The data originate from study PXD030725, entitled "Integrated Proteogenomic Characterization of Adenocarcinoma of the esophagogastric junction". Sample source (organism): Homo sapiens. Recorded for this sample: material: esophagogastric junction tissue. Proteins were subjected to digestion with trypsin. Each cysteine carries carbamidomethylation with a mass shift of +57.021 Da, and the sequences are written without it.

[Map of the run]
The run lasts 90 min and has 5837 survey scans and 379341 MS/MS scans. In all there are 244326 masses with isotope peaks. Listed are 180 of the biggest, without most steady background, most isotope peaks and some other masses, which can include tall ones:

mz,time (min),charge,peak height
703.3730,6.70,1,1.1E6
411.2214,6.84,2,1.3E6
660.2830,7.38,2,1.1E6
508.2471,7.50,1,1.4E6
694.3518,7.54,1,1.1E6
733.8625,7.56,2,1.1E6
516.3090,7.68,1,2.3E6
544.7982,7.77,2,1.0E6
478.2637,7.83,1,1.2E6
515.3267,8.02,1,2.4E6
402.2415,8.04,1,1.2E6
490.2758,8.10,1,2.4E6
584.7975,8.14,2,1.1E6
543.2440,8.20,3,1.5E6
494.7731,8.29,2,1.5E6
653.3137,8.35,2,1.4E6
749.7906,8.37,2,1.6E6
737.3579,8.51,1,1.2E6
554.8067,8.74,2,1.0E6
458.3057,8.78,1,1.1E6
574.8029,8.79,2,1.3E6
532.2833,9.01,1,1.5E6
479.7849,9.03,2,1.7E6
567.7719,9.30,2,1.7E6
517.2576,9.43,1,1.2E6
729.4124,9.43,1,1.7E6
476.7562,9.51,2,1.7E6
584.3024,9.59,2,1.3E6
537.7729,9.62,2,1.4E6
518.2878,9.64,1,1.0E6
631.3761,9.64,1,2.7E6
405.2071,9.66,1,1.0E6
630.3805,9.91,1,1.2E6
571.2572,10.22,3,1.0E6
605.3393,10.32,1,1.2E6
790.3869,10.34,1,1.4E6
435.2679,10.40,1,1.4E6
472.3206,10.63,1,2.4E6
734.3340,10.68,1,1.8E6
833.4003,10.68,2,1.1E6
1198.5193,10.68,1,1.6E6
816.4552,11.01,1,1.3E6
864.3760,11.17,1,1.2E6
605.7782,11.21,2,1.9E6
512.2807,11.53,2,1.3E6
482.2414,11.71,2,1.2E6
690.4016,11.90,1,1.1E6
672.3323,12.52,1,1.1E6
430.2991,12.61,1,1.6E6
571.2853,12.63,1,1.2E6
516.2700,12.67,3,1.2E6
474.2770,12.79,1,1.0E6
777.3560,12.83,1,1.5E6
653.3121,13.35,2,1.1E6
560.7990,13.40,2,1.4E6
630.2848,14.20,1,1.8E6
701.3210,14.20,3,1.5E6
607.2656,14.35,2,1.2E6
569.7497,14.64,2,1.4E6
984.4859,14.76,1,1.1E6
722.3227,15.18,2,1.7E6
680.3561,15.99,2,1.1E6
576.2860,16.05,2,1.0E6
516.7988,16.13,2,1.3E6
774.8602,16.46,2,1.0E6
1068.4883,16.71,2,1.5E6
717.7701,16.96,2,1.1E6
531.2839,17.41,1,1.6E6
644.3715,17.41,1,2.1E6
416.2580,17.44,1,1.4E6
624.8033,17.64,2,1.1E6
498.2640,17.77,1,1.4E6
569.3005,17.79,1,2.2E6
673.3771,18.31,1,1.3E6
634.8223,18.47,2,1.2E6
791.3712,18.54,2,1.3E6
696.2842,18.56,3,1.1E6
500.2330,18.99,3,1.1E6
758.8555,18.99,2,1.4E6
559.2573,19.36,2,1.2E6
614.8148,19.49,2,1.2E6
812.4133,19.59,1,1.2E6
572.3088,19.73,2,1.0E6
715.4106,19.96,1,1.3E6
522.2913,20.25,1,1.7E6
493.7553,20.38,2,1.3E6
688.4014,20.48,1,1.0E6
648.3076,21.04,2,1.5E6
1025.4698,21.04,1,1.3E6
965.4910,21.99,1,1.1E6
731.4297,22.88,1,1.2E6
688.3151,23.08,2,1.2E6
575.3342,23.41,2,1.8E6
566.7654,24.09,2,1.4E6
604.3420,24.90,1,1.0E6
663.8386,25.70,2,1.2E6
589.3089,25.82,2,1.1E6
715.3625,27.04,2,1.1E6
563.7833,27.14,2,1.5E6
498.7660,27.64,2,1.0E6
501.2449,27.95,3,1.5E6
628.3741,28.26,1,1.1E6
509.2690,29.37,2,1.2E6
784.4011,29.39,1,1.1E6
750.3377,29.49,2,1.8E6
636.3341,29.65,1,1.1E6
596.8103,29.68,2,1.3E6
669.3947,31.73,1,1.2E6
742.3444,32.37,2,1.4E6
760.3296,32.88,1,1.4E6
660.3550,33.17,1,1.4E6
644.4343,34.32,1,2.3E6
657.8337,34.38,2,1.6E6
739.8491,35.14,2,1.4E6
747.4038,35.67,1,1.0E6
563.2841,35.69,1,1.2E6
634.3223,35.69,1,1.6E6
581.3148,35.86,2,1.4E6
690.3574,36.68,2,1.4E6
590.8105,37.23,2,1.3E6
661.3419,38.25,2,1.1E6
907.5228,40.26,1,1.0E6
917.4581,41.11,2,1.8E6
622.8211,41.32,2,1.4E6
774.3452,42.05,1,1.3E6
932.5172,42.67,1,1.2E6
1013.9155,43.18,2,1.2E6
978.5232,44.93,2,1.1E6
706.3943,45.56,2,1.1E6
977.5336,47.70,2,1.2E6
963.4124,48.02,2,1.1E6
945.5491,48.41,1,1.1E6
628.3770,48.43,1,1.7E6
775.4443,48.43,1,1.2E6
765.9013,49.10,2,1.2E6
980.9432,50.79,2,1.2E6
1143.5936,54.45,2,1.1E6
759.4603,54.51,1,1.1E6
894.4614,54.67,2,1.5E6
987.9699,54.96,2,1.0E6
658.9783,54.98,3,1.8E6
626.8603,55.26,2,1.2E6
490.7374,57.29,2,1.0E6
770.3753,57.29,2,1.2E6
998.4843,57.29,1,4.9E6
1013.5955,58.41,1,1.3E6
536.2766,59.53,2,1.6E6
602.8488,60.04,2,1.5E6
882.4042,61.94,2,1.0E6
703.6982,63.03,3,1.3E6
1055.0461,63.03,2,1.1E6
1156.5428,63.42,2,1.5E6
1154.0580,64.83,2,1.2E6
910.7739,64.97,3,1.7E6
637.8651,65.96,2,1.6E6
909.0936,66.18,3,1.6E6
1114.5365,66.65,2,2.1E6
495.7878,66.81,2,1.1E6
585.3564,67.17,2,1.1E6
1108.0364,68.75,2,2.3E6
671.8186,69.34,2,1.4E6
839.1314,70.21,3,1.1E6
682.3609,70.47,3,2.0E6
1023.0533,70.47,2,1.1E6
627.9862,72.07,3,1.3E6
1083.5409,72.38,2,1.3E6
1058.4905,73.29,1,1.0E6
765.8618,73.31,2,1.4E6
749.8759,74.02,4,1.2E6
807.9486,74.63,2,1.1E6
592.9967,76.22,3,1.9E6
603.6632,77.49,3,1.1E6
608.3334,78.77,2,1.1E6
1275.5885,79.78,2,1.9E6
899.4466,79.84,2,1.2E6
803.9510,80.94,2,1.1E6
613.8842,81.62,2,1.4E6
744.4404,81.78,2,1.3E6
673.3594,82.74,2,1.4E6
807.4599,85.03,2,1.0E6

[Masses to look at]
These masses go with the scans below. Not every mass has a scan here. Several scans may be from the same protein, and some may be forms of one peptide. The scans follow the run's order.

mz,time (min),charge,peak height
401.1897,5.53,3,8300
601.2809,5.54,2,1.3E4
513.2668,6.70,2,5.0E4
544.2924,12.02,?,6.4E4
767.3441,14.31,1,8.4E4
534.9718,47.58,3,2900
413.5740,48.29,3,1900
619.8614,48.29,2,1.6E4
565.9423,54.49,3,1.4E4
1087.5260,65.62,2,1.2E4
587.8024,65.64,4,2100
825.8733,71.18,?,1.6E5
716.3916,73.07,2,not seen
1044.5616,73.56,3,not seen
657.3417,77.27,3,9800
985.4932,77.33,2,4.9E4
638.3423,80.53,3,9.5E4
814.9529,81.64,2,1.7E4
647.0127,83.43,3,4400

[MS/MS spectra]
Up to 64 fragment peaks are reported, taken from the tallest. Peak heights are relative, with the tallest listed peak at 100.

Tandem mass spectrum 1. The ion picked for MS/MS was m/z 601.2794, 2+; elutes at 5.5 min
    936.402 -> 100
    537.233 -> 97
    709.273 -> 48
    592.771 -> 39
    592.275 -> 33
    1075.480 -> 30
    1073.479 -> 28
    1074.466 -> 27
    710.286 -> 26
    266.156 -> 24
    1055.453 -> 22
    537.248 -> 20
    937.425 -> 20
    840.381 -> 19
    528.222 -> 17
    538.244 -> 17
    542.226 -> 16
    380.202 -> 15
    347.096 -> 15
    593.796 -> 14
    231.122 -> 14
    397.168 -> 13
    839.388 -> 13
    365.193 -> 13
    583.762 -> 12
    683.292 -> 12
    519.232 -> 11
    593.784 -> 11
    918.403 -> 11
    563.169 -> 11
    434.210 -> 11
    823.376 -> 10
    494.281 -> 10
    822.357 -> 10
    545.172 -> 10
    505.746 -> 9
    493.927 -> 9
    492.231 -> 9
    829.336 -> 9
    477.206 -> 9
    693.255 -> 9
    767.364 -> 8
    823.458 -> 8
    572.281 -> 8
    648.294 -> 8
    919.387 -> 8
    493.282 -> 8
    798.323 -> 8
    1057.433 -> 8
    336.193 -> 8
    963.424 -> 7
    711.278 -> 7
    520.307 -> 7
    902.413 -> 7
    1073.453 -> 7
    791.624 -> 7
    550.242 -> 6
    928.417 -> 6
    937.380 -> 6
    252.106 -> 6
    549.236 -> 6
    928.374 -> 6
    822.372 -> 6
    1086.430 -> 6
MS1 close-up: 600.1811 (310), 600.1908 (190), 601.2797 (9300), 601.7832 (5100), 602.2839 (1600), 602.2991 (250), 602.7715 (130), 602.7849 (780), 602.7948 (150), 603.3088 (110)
Fragment matches:
- 492.231: y_4+
- 709.273: y_6+ +CG
- 822.372: y_7+ +L
- 936.402: y_8+ +N
- 1073.479: y_9+ +H
- 537.233: y_9++
- 266.156: b_2+ +KH
- 380.202: b_3+ +N
- 493.282: b_4+ +L
- 839.388: b_7+ +CGE
- 1055.453: b_9+ +SE
- 528.222: b_9++
- 918.403: y_8-H2O+
- 919.387: y_8-NH3+
- 822.357: b_7-NH3+
- 519.232: b_9-H2O++
- 592.275: prec-H2O++
- 592.771: prec-NH3++
- 252.106: int. HN
- 365.193: int. HNL
Suggested sequence: KHNLCGESEK
Confidence: 99%
Competing matches: n/a
Protein: Glutathione S-transferase Mu 2 (GSTM2, P28161)

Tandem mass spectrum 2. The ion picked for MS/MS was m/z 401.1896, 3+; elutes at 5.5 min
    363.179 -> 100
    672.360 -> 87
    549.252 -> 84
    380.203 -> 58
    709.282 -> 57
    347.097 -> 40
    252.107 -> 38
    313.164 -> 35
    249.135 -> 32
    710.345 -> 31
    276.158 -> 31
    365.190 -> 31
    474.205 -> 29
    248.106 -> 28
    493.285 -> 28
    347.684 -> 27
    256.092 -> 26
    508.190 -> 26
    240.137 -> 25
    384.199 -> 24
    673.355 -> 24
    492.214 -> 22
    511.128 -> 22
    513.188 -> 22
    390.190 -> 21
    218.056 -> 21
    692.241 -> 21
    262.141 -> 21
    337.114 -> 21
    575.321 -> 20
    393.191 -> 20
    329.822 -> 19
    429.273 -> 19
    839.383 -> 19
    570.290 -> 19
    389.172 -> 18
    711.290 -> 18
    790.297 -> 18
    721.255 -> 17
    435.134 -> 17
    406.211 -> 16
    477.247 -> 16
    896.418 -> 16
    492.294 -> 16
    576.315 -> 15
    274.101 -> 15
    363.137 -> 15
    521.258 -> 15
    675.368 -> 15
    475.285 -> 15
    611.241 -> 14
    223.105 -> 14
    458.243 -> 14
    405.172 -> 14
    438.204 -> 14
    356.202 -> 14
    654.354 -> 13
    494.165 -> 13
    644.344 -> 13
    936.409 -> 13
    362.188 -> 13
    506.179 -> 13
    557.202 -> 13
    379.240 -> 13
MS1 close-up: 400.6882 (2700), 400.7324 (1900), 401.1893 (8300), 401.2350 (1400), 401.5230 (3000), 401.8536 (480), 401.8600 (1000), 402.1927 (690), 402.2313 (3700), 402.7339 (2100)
The same neutral mass as scan 1, at another charge and at about the same time. Recurring here: scan 1's b_3+, b_4+, b_7+, y_6+ and y_8+.
Fragment matches:
- 276.158: y_2+ +EK
- 549.252: y_5+ +GES
- 709.282: y_6+ +C
- 936.409: y_8+ +NL
- 380.203: b_3+ +KHN
- 493.285: b_4+ +L
- 710.345: b_6+ +CG
- 839.383: b_7+ +E
- 249.135: b_2-NH3+
- 362.188: b_3-H2O+
- 363.179: b_3-NH3+
- 475.285: b_4-H2O+
- 256.092: int. GES-H2O
- 274.101: int. GES
- 365.190: int. HNL
Suggested sequence: KHNLCGESEK
Confidence: 99%
Competing matches: n/a
Protein: Glutathione S-transferase Mu 2 (GSTM2, P28161)

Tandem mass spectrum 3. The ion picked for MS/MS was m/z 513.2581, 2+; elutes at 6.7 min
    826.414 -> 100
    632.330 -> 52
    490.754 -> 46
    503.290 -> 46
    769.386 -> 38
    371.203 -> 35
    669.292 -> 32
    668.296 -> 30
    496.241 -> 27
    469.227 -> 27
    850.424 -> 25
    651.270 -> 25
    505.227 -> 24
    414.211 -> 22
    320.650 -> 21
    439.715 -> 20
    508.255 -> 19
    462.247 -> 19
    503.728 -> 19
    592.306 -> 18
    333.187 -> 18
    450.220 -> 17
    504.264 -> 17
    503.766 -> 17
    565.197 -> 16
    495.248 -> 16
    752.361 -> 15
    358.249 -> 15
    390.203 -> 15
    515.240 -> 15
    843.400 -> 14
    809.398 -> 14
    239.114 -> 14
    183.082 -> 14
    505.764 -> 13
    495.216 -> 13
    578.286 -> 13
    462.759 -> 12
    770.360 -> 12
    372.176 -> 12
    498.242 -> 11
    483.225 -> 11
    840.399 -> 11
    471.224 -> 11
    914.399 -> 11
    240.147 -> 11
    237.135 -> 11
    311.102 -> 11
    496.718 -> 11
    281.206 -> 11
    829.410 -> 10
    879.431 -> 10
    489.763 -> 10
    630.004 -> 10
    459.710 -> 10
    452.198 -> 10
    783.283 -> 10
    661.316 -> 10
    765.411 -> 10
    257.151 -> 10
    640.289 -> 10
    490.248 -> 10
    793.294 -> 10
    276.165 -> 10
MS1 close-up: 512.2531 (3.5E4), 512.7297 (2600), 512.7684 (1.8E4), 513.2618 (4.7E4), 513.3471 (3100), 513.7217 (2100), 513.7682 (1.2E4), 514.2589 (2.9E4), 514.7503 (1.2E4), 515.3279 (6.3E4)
Fragment matches:
- 333.187: y_3+ +ASR
- 390.203: y_4+ +G
- 503.290: y_5+ +L
- 632.330: y_6+ +E
- 769.386: y_7+ +H
- 826.414: y_8+ +G
- 752.361: y_7-NH3+
- 809.398: y_8-NH3+
- 469.227: y_9-NH3++
- 239.114: b_3-H2O+
Suggested sequence: AQGHELGASR
Confidence: 99%
Competing matches: n/a
Protein: Choline dehydrogenase, mitochondrial (CHDH, Q8NE62)

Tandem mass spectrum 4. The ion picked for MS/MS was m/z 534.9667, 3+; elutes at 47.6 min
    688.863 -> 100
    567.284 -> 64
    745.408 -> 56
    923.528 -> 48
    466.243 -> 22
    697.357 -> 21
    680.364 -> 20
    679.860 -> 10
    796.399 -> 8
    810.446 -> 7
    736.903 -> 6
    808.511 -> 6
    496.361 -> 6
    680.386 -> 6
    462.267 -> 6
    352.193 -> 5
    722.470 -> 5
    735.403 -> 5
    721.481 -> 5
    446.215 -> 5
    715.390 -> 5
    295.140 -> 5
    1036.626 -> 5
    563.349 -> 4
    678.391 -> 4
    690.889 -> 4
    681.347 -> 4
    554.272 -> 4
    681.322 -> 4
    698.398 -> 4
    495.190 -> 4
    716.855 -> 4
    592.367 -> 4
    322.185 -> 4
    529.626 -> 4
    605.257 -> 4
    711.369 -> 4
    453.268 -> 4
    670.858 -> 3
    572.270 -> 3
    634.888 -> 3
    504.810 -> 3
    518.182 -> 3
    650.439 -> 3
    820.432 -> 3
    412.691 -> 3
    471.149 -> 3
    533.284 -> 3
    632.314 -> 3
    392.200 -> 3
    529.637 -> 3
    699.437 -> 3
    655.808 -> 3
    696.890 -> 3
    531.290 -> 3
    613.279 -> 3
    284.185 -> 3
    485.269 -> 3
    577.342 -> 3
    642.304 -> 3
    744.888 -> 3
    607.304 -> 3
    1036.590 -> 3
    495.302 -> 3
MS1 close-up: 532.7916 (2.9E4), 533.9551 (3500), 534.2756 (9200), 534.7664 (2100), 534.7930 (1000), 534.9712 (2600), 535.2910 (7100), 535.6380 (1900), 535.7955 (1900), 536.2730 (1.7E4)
Fragment matches:
- 322.185: y_2+ +FR
- 466.243: y_4+ +GS
- 567.284: y_5+ +T
- 680.364: y_6+ +L
- 554.272: y_11++
- 632.314: y_12++ +R
- 688.863: y_13++ +L
- 745.408: y_14++ +L
- 496.361: b_4+
- 650.439: b_6+ +PG
- 721.481: b_7+ +A
- 808.511: b_8+ +S
- 923.528: b_9+ +D
- 462.267: b_9++
- 1036.626: b_10+ +L
- 392.200: y_3-NH3+
- 679.860: y_13-H2O++
- 736.903: y_14-NH3++
- 453.268: b_9-H2O++
Suggested sequence: ILLRPGASDLTGSFR
Confidence: 99%
Competing matches: n/a
Protein: Dolichol-phosphate mannosyltransferase subunit 1 (DPM1, O60762)

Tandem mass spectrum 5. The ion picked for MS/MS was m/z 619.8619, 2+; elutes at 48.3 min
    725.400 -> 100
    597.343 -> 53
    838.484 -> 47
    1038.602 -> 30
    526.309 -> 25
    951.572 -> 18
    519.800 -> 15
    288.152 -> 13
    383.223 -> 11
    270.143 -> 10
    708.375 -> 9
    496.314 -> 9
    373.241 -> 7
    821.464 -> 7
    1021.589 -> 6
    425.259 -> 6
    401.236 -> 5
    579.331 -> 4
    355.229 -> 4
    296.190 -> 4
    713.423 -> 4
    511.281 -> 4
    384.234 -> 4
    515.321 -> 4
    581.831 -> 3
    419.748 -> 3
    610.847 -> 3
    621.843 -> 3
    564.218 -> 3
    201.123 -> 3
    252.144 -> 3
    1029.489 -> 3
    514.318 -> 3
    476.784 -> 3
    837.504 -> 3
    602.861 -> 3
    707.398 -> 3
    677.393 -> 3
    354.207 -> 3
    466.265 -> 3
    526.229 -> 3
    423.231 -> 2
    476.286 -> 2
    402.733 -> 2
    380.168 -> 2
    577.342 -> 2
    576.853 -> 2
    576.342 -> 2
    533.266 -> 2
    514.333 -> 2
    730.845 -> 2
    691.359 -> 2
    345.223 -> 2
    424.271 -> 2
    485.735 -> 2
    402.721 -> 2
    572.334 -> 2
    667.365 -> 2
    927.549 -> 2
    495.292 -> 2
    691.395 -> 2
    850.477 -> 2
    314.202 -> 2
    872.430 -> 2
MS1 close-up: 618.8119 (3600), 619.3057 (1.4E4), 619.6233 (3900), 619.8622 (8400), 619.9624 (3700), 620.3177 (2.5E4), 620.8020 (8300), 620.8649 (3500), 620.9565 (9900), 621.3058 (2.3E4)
Fragment matches:
- 725.400: y_6+
- 838.484: y_7+ +L
- 419.748: y_7++
- 1038.602: y_9+ +IS
- 519.800: y_9++
- 576.342: y_10++ +I
- 201.123: b_2+ +SI
- 314.202: b_3+ +I
- 401.236: b_4+ +S
- 514.318: b_5+ +L
- 707.398: y_6-H2O+
- 708.375: y_6-NH3+
- 354.207: y_6-H2O++
- 821.464: y_7-NH3+
- 1021.589: y_9-NH3+
- 511.281: y_9-NH3++
- 296.190: b_3-H2O+
- 383.223: b_4-H2O+
- 496.314: b_5-H2O+
- 495.292: b_9-H2O++
- 373.241: a_4+
- 610.847: prec-H2O++
Suggested sequence: SIISLLDKHGR
Confidence: 95%
Competing matches: n/a
Protein: Ryanodine receptor 1 (RYR1, P21817) (or a close relative)

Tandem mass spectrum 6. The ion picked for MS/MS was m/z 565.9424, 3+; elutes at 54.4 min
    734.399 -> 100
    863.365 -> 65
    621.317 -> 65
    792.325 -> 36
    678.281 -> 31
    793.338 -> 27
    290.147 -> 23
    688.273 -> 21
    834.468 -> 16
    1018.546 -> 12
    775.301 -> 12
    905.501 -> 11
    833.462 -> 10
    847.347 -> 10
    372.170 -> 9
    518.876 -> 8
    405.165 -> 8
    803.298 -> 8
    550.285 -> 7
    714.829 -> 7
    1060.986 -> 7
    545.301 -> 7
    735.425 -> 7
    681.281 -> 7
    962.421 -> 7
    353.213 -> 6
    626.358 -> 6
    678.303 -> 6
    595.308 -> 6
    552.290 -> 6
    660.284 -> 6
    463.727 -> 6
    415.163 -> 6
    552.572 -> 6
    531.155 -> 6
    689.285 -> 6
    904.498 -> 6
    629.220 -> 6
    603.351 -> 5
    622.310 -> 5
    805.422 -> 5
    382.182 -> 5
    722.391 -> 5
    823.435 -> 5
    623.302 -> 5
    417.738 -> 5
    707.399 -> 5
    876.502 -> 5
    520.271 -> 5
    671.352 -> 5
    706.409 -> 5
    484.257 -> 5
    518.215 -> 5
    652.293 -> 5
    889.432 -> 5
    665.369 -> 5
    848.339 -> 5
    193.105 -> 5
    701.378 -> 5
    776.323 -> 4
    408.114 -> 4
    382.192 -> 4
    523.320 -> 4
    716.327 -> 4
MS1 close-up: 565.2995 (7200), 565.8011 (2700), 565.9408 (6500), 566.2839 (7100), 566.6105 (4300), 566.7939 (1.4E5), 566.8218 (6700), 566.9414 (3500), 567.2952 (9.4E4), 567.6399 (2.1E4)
Fragment matches:
- 290.147: y_2+ +DR
- 405.165: y_3+ +D
- 678.281: y_5+ +LC
- 792.325: y_6+ +N
- 863.365: y_7+ +A
- 962.421: y_8+ +V
- 382.192: b_3+ +IHM
- 550.285: b_5+ +PA
- 621.317: b_6+ +A
- 734.399: b_7+ +L
- 833.462: b_8+ +V
- 904.498: b_9+ +A
- 1018.546: b_10+ +N
- 660.284: y_5-H2O+
- 775.301: y_6-NH3+
- 714.829: y_13-NH3++
- 876.502: a_9+
- 523.320: int. PAALVA
Suggested sequence: IHMPAALVANLCDDR
Confidence: 99%
Competing matches: n/a
Protein: Choline dehydrogenase, mitochondrial (CHDH, Q8NE62)

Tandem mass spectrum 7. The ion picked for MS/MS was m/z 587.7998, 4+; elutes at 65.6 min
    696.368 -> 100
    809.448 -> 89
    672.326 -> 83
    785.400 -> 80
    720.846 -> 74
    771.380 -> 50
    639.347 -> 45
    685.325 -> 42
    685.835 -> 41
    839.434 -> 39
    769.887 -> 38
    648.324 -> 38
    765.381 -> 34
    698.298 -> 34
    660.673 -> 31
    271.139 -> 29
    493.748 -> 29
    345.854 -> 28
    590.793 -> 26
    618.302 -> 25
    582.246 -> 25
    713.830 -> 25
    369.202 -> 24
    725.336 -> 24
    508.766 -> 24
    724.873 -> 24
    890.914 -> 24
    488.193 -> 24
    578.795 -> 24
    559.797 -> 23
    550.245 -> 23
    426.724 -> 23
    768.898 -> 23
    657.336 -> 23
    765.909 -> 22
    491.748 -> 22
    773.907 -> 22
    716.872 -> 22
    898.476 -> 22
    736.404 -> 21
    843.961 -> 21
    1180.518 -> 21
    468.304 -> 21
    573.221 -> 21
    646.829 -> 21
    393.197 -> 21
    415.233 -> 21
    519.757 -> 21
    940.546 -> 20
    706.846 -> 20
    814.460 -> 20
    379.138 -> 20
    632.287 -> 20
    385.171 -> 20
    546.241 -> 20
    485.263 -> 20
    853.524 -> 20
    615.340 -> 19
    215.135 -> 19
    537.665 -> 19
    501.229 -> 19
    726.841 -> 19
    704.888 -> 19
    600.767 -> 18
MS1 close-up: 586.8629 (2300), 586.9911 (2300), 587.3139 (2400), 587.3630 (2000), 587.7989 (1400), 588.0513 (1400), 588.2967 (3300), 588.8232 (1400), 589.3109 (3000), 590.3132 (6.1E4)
Fragment matches:
- 639.347: y_5+
- 696.368: y_6+ +G
- 809.448: y_7+ +I
- 491.748: b_8++
- 685.325: b_11++ +LCN
- 720.846: b_12++ +A
Suggested sequence: KLPQFCAHLCNAVIGYLSTR
Confidence: 90%
Competing matches: n/a
Protein: Nucleolar protein 9 (NOP9, Q86U38)

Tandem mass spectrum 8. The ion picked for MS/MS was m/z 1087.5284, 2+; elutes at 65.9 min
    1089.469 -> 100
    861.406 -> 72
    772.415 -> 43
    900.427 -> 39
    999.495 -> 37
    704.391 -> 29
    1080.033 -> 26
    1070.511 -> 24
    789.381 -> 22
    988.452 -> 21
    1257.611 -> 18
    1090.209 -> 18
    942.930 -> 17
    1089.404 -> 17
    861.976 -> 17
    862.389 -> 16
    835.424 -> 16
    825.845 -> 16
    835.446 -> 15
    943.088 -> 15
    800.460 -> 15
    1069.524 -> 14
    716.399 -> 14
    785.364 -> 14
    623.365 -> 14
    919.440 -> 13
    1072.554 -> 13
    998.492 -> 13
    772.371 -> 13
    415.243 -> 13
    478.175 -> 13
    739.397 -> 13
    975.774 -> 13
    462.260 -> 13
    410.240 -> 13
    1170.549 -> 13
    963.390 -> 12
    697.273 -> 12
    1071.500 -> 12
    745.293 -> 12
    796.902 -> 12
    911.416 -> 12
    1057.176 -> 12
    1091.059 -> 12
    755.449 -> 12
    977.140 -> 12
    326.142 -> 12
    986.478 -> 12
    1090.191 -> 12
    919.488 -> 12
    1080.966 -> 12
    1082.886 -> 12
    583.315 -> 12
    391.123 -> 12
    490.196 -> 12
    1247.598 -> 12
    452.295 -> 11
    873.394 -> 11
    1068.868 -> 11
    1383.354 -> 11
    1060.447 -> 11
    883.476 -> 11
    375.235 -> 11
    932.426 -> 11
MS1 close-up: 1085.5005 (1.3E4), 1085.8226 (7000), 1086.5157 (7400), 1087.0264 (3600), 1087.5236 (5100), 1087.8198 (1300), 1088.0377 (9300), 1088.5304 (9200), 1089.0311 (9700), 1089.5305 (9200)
Fragment matches:
- 375.235: y_3+ +SLR
- 462.260: y_4+ +S
- 704.391: y_6+ +EL
- 835.424: y_7+ +M
- 998.492: y_8+ +Y
- 1069.524: y_9+ +A
- 1257.611: y_11+ +ST
- 900.427: b_17++
- 583.315: b_6-H2O+
Suggested sequence: VTITADKSTSTAYMELSSLR
Confidence: 90%
Competing matches: n/a
Protein: Immunoglobulin heavy variable 1-69 (IGHV1-69, P01742)

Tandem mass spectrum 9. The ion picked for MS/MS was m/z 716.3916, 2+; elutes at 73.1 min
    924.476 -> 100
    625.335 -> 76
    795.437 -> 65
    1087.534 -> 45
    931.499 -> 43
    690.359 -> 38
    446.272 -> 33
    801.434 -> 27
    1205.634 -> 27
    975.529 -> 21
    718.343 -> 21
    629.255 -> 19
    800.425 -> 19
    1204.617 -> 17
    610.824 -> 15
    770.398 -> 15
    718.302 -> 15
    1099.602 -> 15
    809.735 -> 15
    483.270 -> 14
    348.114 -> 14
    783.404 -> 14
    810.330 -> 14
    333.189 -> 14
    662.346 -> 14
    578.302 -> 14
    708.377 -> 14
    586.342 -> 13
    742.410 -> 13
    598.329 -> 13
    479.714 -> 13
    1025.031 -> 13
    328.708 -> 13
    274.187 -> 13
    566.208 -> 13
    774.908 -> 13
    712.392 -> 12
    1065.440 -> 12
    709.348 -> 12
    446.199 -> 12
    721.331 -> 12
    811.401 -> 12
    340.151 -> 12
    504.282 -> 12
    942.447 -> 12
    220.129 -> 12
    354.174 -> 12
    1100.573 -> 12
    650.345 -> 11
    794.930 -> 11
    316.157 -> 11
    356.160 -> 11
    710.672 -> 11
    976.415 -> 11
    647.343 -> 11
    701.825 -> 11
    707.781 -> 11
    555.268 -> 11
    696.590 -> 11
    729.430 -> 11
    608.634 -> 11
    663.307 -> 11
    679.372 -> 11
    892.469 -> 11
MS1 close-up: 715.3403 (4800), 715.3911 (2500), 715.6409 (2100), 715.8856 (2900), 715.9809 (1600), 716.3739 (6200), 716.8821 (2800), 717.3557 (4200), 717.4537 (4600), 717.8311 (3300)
Fragment matches:
- 333.189: y_2+ +WK
- 446.272: y_3+ +L
- 931.499: y_7+
- 1204.617: y_9+ +CI
- 800.425: b_7+
- 1099.602: b_9+ +WL
- 483.270: b_4-H2O+
- 783.404: b_7-NH3+
Suggested sequence: KVCIGLEWLWK
Confidence: 90%
Competing matches: n/a
Protein: Choline dehydrogenase, mitochondrial (CHDH, Q8NE62)

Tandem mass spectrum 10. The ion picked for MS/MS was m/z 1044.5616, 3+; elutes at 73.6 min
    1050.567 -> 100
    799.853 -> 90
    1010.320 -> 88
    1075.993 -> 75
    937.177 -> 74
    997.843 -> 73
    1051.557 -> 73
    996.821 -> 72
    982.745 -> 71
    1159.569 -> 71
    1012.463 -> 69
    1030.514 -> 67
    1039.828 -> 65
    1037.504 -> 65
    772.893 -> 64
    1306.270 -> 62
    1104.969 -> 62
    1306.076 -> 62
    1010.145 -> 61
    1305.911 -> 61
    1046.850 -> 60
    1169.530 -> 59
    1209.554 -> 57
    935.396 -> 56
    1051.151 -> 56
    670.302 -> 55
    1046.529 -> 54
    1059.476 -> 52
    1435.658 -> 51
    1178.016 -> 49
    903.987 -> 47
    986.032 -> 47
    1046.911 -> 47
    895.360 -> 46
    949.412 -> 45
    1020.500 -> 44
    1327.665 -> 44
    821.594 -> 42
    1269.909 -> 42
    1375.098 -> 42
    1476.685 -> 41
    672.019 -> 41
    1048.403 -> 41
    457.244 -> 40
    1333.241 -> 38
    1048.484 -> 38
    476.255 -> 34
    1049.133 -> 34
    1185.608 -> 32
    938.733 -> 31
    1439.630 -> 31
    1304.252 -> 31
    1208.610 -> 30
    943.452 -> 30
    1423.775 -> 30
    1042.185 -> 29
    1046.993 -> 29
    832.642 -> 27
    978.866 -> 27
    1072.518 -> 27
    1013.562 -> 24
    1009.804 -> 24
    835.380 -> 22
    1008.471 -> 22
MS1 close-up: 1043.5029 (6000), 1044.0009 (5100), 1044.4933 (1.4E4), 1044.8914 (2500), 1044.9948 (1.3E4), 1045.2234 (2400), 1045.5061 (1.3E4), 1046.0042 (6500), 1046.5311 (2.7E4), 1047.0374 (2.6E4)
Fragment matches:
- 1159.569: y_11+
- 1185.608: b_10+
- 772.893: b_13++ +VM[+15.9949]L
- 986.032: b_17++
Suggested sequence: ELLDLQKDMVVM[+15.9949]LLSLLEGNVVNGMIAR via the M+2 peak
Confidence: 40%
Competing matches: ELLDLQKDM[+15.9949]VVMLLSLLEGNVVNGMIAR via the M+2 peak, probability 10%; another sequence or form, probability 50%
The peaks do not settle the modification site.
Protein: Ryanodine receptor 1 (RYR1, P21817), if the peptide is right

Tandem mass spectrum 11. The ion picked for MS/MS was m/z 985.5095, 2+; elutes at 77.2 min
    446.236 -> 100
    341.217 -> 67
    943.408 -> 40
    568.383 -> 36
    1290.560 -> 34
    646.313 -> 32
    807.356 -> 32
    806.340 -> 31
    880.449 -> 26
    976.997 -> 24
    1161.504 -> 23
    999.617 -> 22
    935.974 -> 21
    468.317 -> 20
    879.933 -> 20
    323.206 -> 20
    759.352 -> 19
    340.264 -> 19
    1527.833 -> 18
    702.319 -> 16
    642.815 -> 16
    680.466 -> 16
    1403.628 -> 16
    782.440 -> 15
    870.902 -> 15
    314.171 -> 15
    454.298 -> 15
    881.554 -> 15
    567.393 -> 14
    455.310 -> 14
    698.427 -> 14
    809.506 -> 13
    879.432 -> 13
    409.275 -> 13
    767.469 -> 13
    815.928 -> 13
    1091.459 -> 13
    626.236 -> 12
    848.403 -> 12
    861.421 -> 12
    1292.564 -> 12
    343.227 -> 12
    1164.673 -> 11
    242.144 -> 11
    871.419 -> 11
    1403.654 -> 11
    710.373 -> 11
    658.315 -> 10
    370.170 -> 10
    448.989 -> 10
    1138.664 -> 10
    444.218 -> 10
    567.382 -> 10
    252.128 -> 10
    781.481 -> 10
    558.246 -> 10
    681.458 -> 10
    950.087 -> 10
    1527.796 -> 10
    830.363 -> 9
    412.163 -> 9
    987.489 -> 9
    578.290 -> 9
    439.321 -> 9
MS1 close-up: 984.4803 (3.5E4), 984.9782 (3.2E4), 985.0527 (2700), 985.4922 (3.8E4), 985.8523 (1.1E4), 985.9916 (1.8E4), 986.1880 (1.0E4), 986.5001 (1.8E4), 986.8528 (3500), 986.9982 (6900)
Fragment matches:
- 446.236: y_4+
- 646.313: y_6+ +AE
- 806.340: y_7+ +C
- 943.408: y_8+ +H
- 1161.504: y_10+ +AF
- 1290.560: y_11+ +E
- 1403.628: y_12+ +L
- 702.319: y_12++
- 879.432: y_15++ +QLL
- 935.974: y_16++ +L
- 341.217: b_3+ +VLQ
- 454.298: b_4+ +L
- 567.382: b_5+ +L
- 680.466: b_6+ +L
- 809.506: b_7+ +E
- 1164.673: b_10+ +AFH
- 558.246: y_5-NH3+
- 323.206: b_3-H2O+
- 976.997: prec-NH3++
- 314.171: int. LEA
- 468.317: int. LQLL
- 879.933: y_15++ iso1
Suggested sequence: VLQLLLEAFHCAEPSSR
Confidence: 99%
Competing matches: n/a
Protein: Nucleolar protein 9 (NOP9, Q86U38)

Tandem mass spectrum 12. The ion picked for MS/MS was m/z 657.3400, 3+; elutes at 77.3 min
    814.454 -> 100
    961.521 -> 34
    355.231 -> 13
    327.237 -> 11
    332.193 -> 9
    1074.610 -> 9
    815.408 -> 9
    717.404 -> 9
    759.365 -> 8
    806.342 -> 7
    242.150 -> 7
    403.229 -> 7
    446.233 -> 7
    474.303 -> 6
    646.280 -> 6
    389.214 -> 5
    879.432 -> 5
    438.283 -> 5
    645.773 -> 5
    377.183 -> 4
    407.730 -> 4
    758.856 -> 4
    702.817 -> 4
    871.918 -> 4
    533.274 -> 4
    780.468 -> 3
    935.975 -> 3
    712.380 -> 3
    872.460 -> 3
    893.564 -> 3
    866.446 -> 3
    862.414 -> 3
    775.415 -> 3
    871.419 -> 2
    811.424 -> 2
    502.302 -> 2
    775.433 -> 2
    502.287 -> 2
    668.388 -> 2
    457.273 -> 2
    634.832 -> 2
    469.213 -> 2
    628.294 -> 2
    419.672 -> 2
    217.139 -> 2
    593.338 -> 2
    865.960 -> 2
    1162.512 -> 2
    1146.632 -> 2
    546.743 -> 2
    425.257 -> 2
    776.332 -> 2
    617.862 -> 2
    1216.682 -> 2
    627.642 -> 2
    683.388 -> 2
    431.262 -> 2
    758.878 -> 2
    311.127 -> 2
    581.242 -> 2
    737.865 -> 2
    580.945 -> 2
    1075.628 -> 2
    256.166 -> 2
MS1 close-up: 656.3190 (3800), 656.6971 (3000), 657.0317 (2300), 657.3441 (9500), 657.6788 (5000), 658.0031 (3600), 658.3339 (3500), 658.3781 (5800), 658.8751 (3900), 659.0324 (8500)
The same neutral mass as scan 11, in a different charge state and at about the same time. The peaks in common include that scan's y_4+, y_7+, y_15++ and y_16++.
Fragment matches:
- 446.233: y_4+
- 806.342: y_7+ +CAE
- 645.773: y_11++
- 758.856: y_13++ +LL
- 815.408: y_14++ +L
- 879.432: y_15++ +Q
- 935.975: y_16++ +L
- 811.424: b_14++
- 628.294: y_6-H2O+
- 646.280: y_11++ iso1
Suggested sequence: VLQLLLEAFHCAEPSSR
Confidence: 90%
Competing matches: n/a
Protein: Nucleolar protein 9 (NOP9, Q86U38)

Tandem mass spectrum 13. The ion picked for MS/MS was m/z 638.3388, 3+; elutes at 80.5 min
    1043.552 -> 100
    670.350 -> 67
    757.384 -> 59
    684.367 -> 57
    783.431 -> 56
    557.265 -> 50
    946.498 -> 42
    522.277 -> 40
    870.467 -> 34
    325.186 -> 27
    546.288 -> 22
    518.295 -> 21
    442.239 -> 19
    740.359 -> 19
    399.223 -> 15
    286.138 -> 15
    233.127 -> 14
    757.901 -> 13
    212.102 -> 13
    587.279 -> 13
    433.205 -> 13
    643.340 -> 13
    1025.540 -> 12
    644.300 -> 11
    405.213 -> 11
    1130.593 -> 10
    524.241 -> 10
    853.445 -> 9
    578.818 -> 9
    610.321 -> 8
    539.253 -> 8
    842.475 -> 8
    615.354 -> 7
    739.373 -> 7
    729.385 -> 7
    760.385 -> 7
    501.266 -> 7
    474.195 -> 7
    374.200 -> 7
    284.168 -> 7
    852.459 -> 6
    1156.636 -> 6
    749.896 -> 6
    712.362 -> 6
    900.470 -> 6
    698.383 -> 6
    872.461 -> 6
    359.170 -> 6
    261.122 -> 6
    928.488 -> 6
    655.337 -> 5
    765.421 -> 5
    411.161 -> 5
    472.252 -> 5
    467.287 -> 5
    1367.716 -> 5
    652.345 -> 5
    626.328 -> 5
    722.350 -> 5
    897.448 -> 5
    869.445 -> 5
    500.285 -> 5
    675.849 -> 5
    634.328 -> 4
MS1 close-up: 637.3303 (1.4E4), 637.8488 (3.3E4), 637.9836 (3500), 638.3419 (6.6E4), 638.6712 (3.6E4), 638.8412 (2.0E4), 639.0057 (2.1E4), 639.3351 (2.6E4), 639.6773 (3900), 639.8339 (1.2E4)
Fragment matches:
- 284.168: y_2+ +HK
- 442.239: y_4+ +GT
- 557.265: y_5+ +D
- 670.350: y_6+ +I
- 783.431: y_7+ +L
- 946.498: y_8+ +Y
- 1043.552: y_9+ +P
- 522.277: y_9++
- 1156.636: y_10+ +L
- 578.818: y_10++
- 1367.716: y_12+ +PN
- 684.367: y_12++
- 757.901: y_13++ +F
- 900.470: y_16++ +GLD
- 399.223: b_4+
- 546.288: b_5+ +F
- 643.340: b_6+ +P
- 757.384: b_7+ +N
- 870.467: b_8+ +L
- 1130.593: b_10+ +PY
- 539.253: y_5-H2O+
- 652.345: y_6-H2O+
- 765.421: y_7-H2O+
- 928.488: y_8-H2O+
- 1025.540: y_9-H2O+
- 675.849: y_12-NH3++
- 739.373: b_7-H2O+
- 740.359: b_7-NH3+
- 852.459: b_8-H2O+
- 853.445: b_8-NH3+
- 518.295: a_5+
- 729.385: a_7+
- 842.475: a_8+
- 212.102: int. PN
- 233.127: int. PY-CO
- 261.122: int. PY
- 286.138: int. GLD
- 325.186: int. PNL
- 359.170: int. FPN
- 411.161: int. DGTH
- 433.205: int. GLDF
- 472.252: int. FPNL
- 474.195: int. DFPN
- 698.383: int. PNLPYL
Suggested sequence: LGLDFPNLPYLIDGTHK
Confidence: 99%
Competing matches: n/a
Protein: Glutathione S-transferase Mu 2 (GSTM2, P28161)

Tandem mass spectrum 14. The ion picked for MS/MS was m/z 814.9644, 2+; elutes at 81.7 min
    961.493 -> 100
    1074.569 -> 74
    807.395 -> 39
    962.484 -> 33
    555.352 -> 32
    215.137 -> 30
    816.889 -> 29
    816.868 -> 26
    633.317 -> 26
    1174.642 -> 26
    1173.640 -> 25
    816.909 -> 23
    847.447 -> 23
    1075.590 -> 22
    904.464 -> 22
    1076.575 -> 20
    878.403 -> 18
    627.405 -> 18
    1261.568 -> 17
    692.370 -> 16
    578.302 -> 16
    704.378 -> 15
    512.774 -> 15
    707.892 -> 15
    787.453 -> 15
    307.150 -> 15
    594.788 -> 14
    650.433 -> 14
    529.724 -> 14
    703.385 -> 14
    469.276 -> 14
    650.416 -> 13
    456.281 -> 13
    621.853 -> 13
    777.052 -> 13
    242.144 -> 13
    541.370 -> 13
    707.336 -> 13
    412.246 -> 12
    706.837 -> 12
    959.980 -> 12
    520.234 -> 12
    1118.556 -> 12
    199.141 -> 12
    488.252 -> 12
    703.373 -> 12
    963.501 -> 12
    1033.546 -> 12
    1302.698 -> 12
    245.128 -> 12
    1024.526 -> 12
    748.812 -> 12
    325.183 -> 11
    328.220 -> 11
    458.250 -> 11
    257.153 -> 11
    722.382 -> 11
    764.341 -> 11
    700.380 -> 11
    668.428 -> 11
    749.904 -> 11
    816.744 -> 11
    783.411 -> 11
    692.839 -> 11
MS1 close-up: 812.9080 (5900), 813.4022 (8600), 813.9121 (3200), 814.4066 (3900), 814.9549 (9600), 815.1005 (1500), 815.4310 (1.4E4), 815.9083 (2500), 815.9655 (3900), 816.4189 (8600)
Fragment matches:
- 520.234: y_4+
- 633.317: y_5+ +L
- 847.447: y_7+ +TI
- 904.464: y_8+ +G
- 961.493: y_9+ +G
- 1074.569: y_10+ +L
- 1173.640: y_11+ +V
- 707.892: y_13++ +LQ
- 215.137: b_2+ +TL
- 328.220: b_3+ +L
- 456.281: b_4+ +Q
- 555.352: b_5+ +V
- 668.428: b_6+ +L
- 650.416: b_6-H2O+
- 1174.642: y_11+ iso1
Suggested sequence: TLLQVLGGTILESER
Confidence: 99%
Competing matches: n/a
Protein: Nucleolar protein 9 (NOP9, Q86U38)

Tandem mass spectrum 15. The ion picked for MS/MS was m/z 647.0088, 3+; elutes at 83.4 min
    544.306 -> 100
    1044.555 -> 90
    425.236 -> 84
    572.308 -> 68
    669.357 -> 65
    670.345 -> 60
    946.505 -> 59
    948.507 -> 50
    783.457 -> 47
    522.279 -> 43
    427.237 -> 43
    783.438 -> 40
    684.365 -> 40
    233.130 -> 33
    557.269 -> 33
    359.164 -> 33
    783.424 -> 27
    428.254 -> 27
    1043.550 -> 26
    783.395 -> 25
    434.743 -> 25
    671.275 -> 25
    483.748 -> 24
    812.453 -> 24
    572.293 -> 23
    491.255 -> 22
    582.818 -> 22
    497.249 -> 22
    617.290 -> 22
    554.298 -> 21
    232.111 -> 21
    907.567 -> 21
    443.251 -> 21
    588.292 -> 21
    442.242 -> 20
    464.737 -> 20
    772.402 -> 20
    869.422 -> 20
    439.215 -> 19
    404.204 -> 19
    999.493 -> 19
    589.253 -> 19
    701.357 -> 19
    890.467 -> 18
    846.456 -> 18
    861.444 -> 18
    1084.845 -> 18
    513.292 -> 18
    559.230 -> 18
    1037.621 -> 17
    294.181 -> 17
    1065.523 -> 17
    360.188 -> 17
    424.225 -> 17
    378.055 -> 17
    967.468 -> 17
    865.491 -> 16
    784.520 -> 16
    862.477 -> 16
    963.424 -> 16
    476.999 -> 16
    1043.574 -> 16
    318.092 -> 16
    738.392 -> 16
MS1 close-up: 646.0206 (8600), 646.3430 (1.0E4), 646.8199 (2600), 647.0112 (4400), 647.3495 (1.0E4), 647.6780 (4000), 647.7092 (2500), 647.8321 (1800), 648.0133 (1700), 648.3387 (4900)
Compared with scan 13, this peptide measures about 26.01 Da heavier. Recurring here: scan 13's y_4+, y_5+, y_6+, y_7+, y_8+, y_9+, y_9++ and y_12++. Moved by the same mass: scan 13's b_4+ to 425.236, b_5+ to 572.308, b_6+ to 669.357, b_7+ to 783.395.
Fragment matches:
- 442.242: y_4+
- 557.269: y_5+ +D
- 670.345: y_6+ +I
- 783.438: y_7+ +L
- 946.505: y_8+ +Y
- 1043.550: y_9+ +P
- 522.279: y_9++
- 684.365: y_12++ +PNL
- 425.236: b_4+
- 572.308: b_5+ +F
- 669.357: b_6+ +P
- 783.395: b_7+ +N
- 424.225: y_4-H2O+
- 554.298: b_5-H2O+
Suggested sequence: [+26.0157]-LGLDFPNLPYLIDGTHK
Confidence: 85%
Competing matches: another sequence or form, probability 15%
Protein: Glutathione S-transferase Mu 2 (GSTM2, P28161)

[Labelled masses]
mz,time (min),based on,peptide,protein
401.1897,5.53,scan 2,KHNLCGESEK,GSTM2
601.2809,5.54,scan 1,KHNLCGESEK,GSTM2
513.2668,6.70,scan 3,AQGHELGASR,CHDH
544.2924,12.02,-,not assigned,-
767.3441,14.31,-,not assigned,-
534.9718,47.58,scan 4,ILLRPGASDLTGSFR,DPM1
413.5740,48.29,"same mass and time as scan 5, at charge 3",SIISLLDKHGR,RYR1 (or a close relative)
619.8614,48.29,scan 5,SIISLLDKHGR,RYR1 (or a close relative)
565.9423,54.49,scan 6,IHMPAALVANLCDDR,CHDH
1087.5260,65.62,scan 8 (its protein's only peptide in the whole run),VTITADKSTSTAYMELSSLR,IGHV1-69 (rests on one peptide)
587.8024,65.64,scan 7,KLPQFCAHLCNAVIGYLSTR,NOP9
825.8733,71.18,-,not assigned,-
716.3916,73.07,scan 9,KVCIGLEWLWK,CHDH
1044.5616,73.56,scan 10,ELLDLQKDMVVM[+15.9949]LLSLLEGNVVNGMIAR via the M+2 peak (only a guess),"RYR1, if the peptide is right"
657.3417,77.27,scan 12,VLQLLLEAFHCAEPSSR,NOP9
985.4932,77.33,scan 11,VLQLLLEAFHCAEPSSR,NOP9
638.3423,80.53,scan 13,LGLDFPNLPYLIDGTHK,GSTM2
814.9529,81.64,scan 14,TLLQVLGGTILESER,NOP9
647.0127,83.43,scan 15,[+26.0157]-LGLDFPNLPYLIDGTHK,GSTM2

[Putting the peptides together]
- Scans 1, 2, 13 and 15: 2 peptides of Glutathione S-transferase Mu 2 (GSTM2, P28161). These scans cover residues 53-69 and 83-92 of its 218 residues.
- Scans 3, 6 and 9: 3 peptides of Choline dehydrogenase, mitochondrial (CHDH, Q8NE62). These scans cover residues 88-102, 170-179 and 361-371 of its 594 residues.
- Scans 7, 11, 12 and 14: 3 peptides of Nucleolar protein 9 (NOP9, Q86U38). These scans cover residues 209-223, 291-310 and 422-438 of its 636 residues.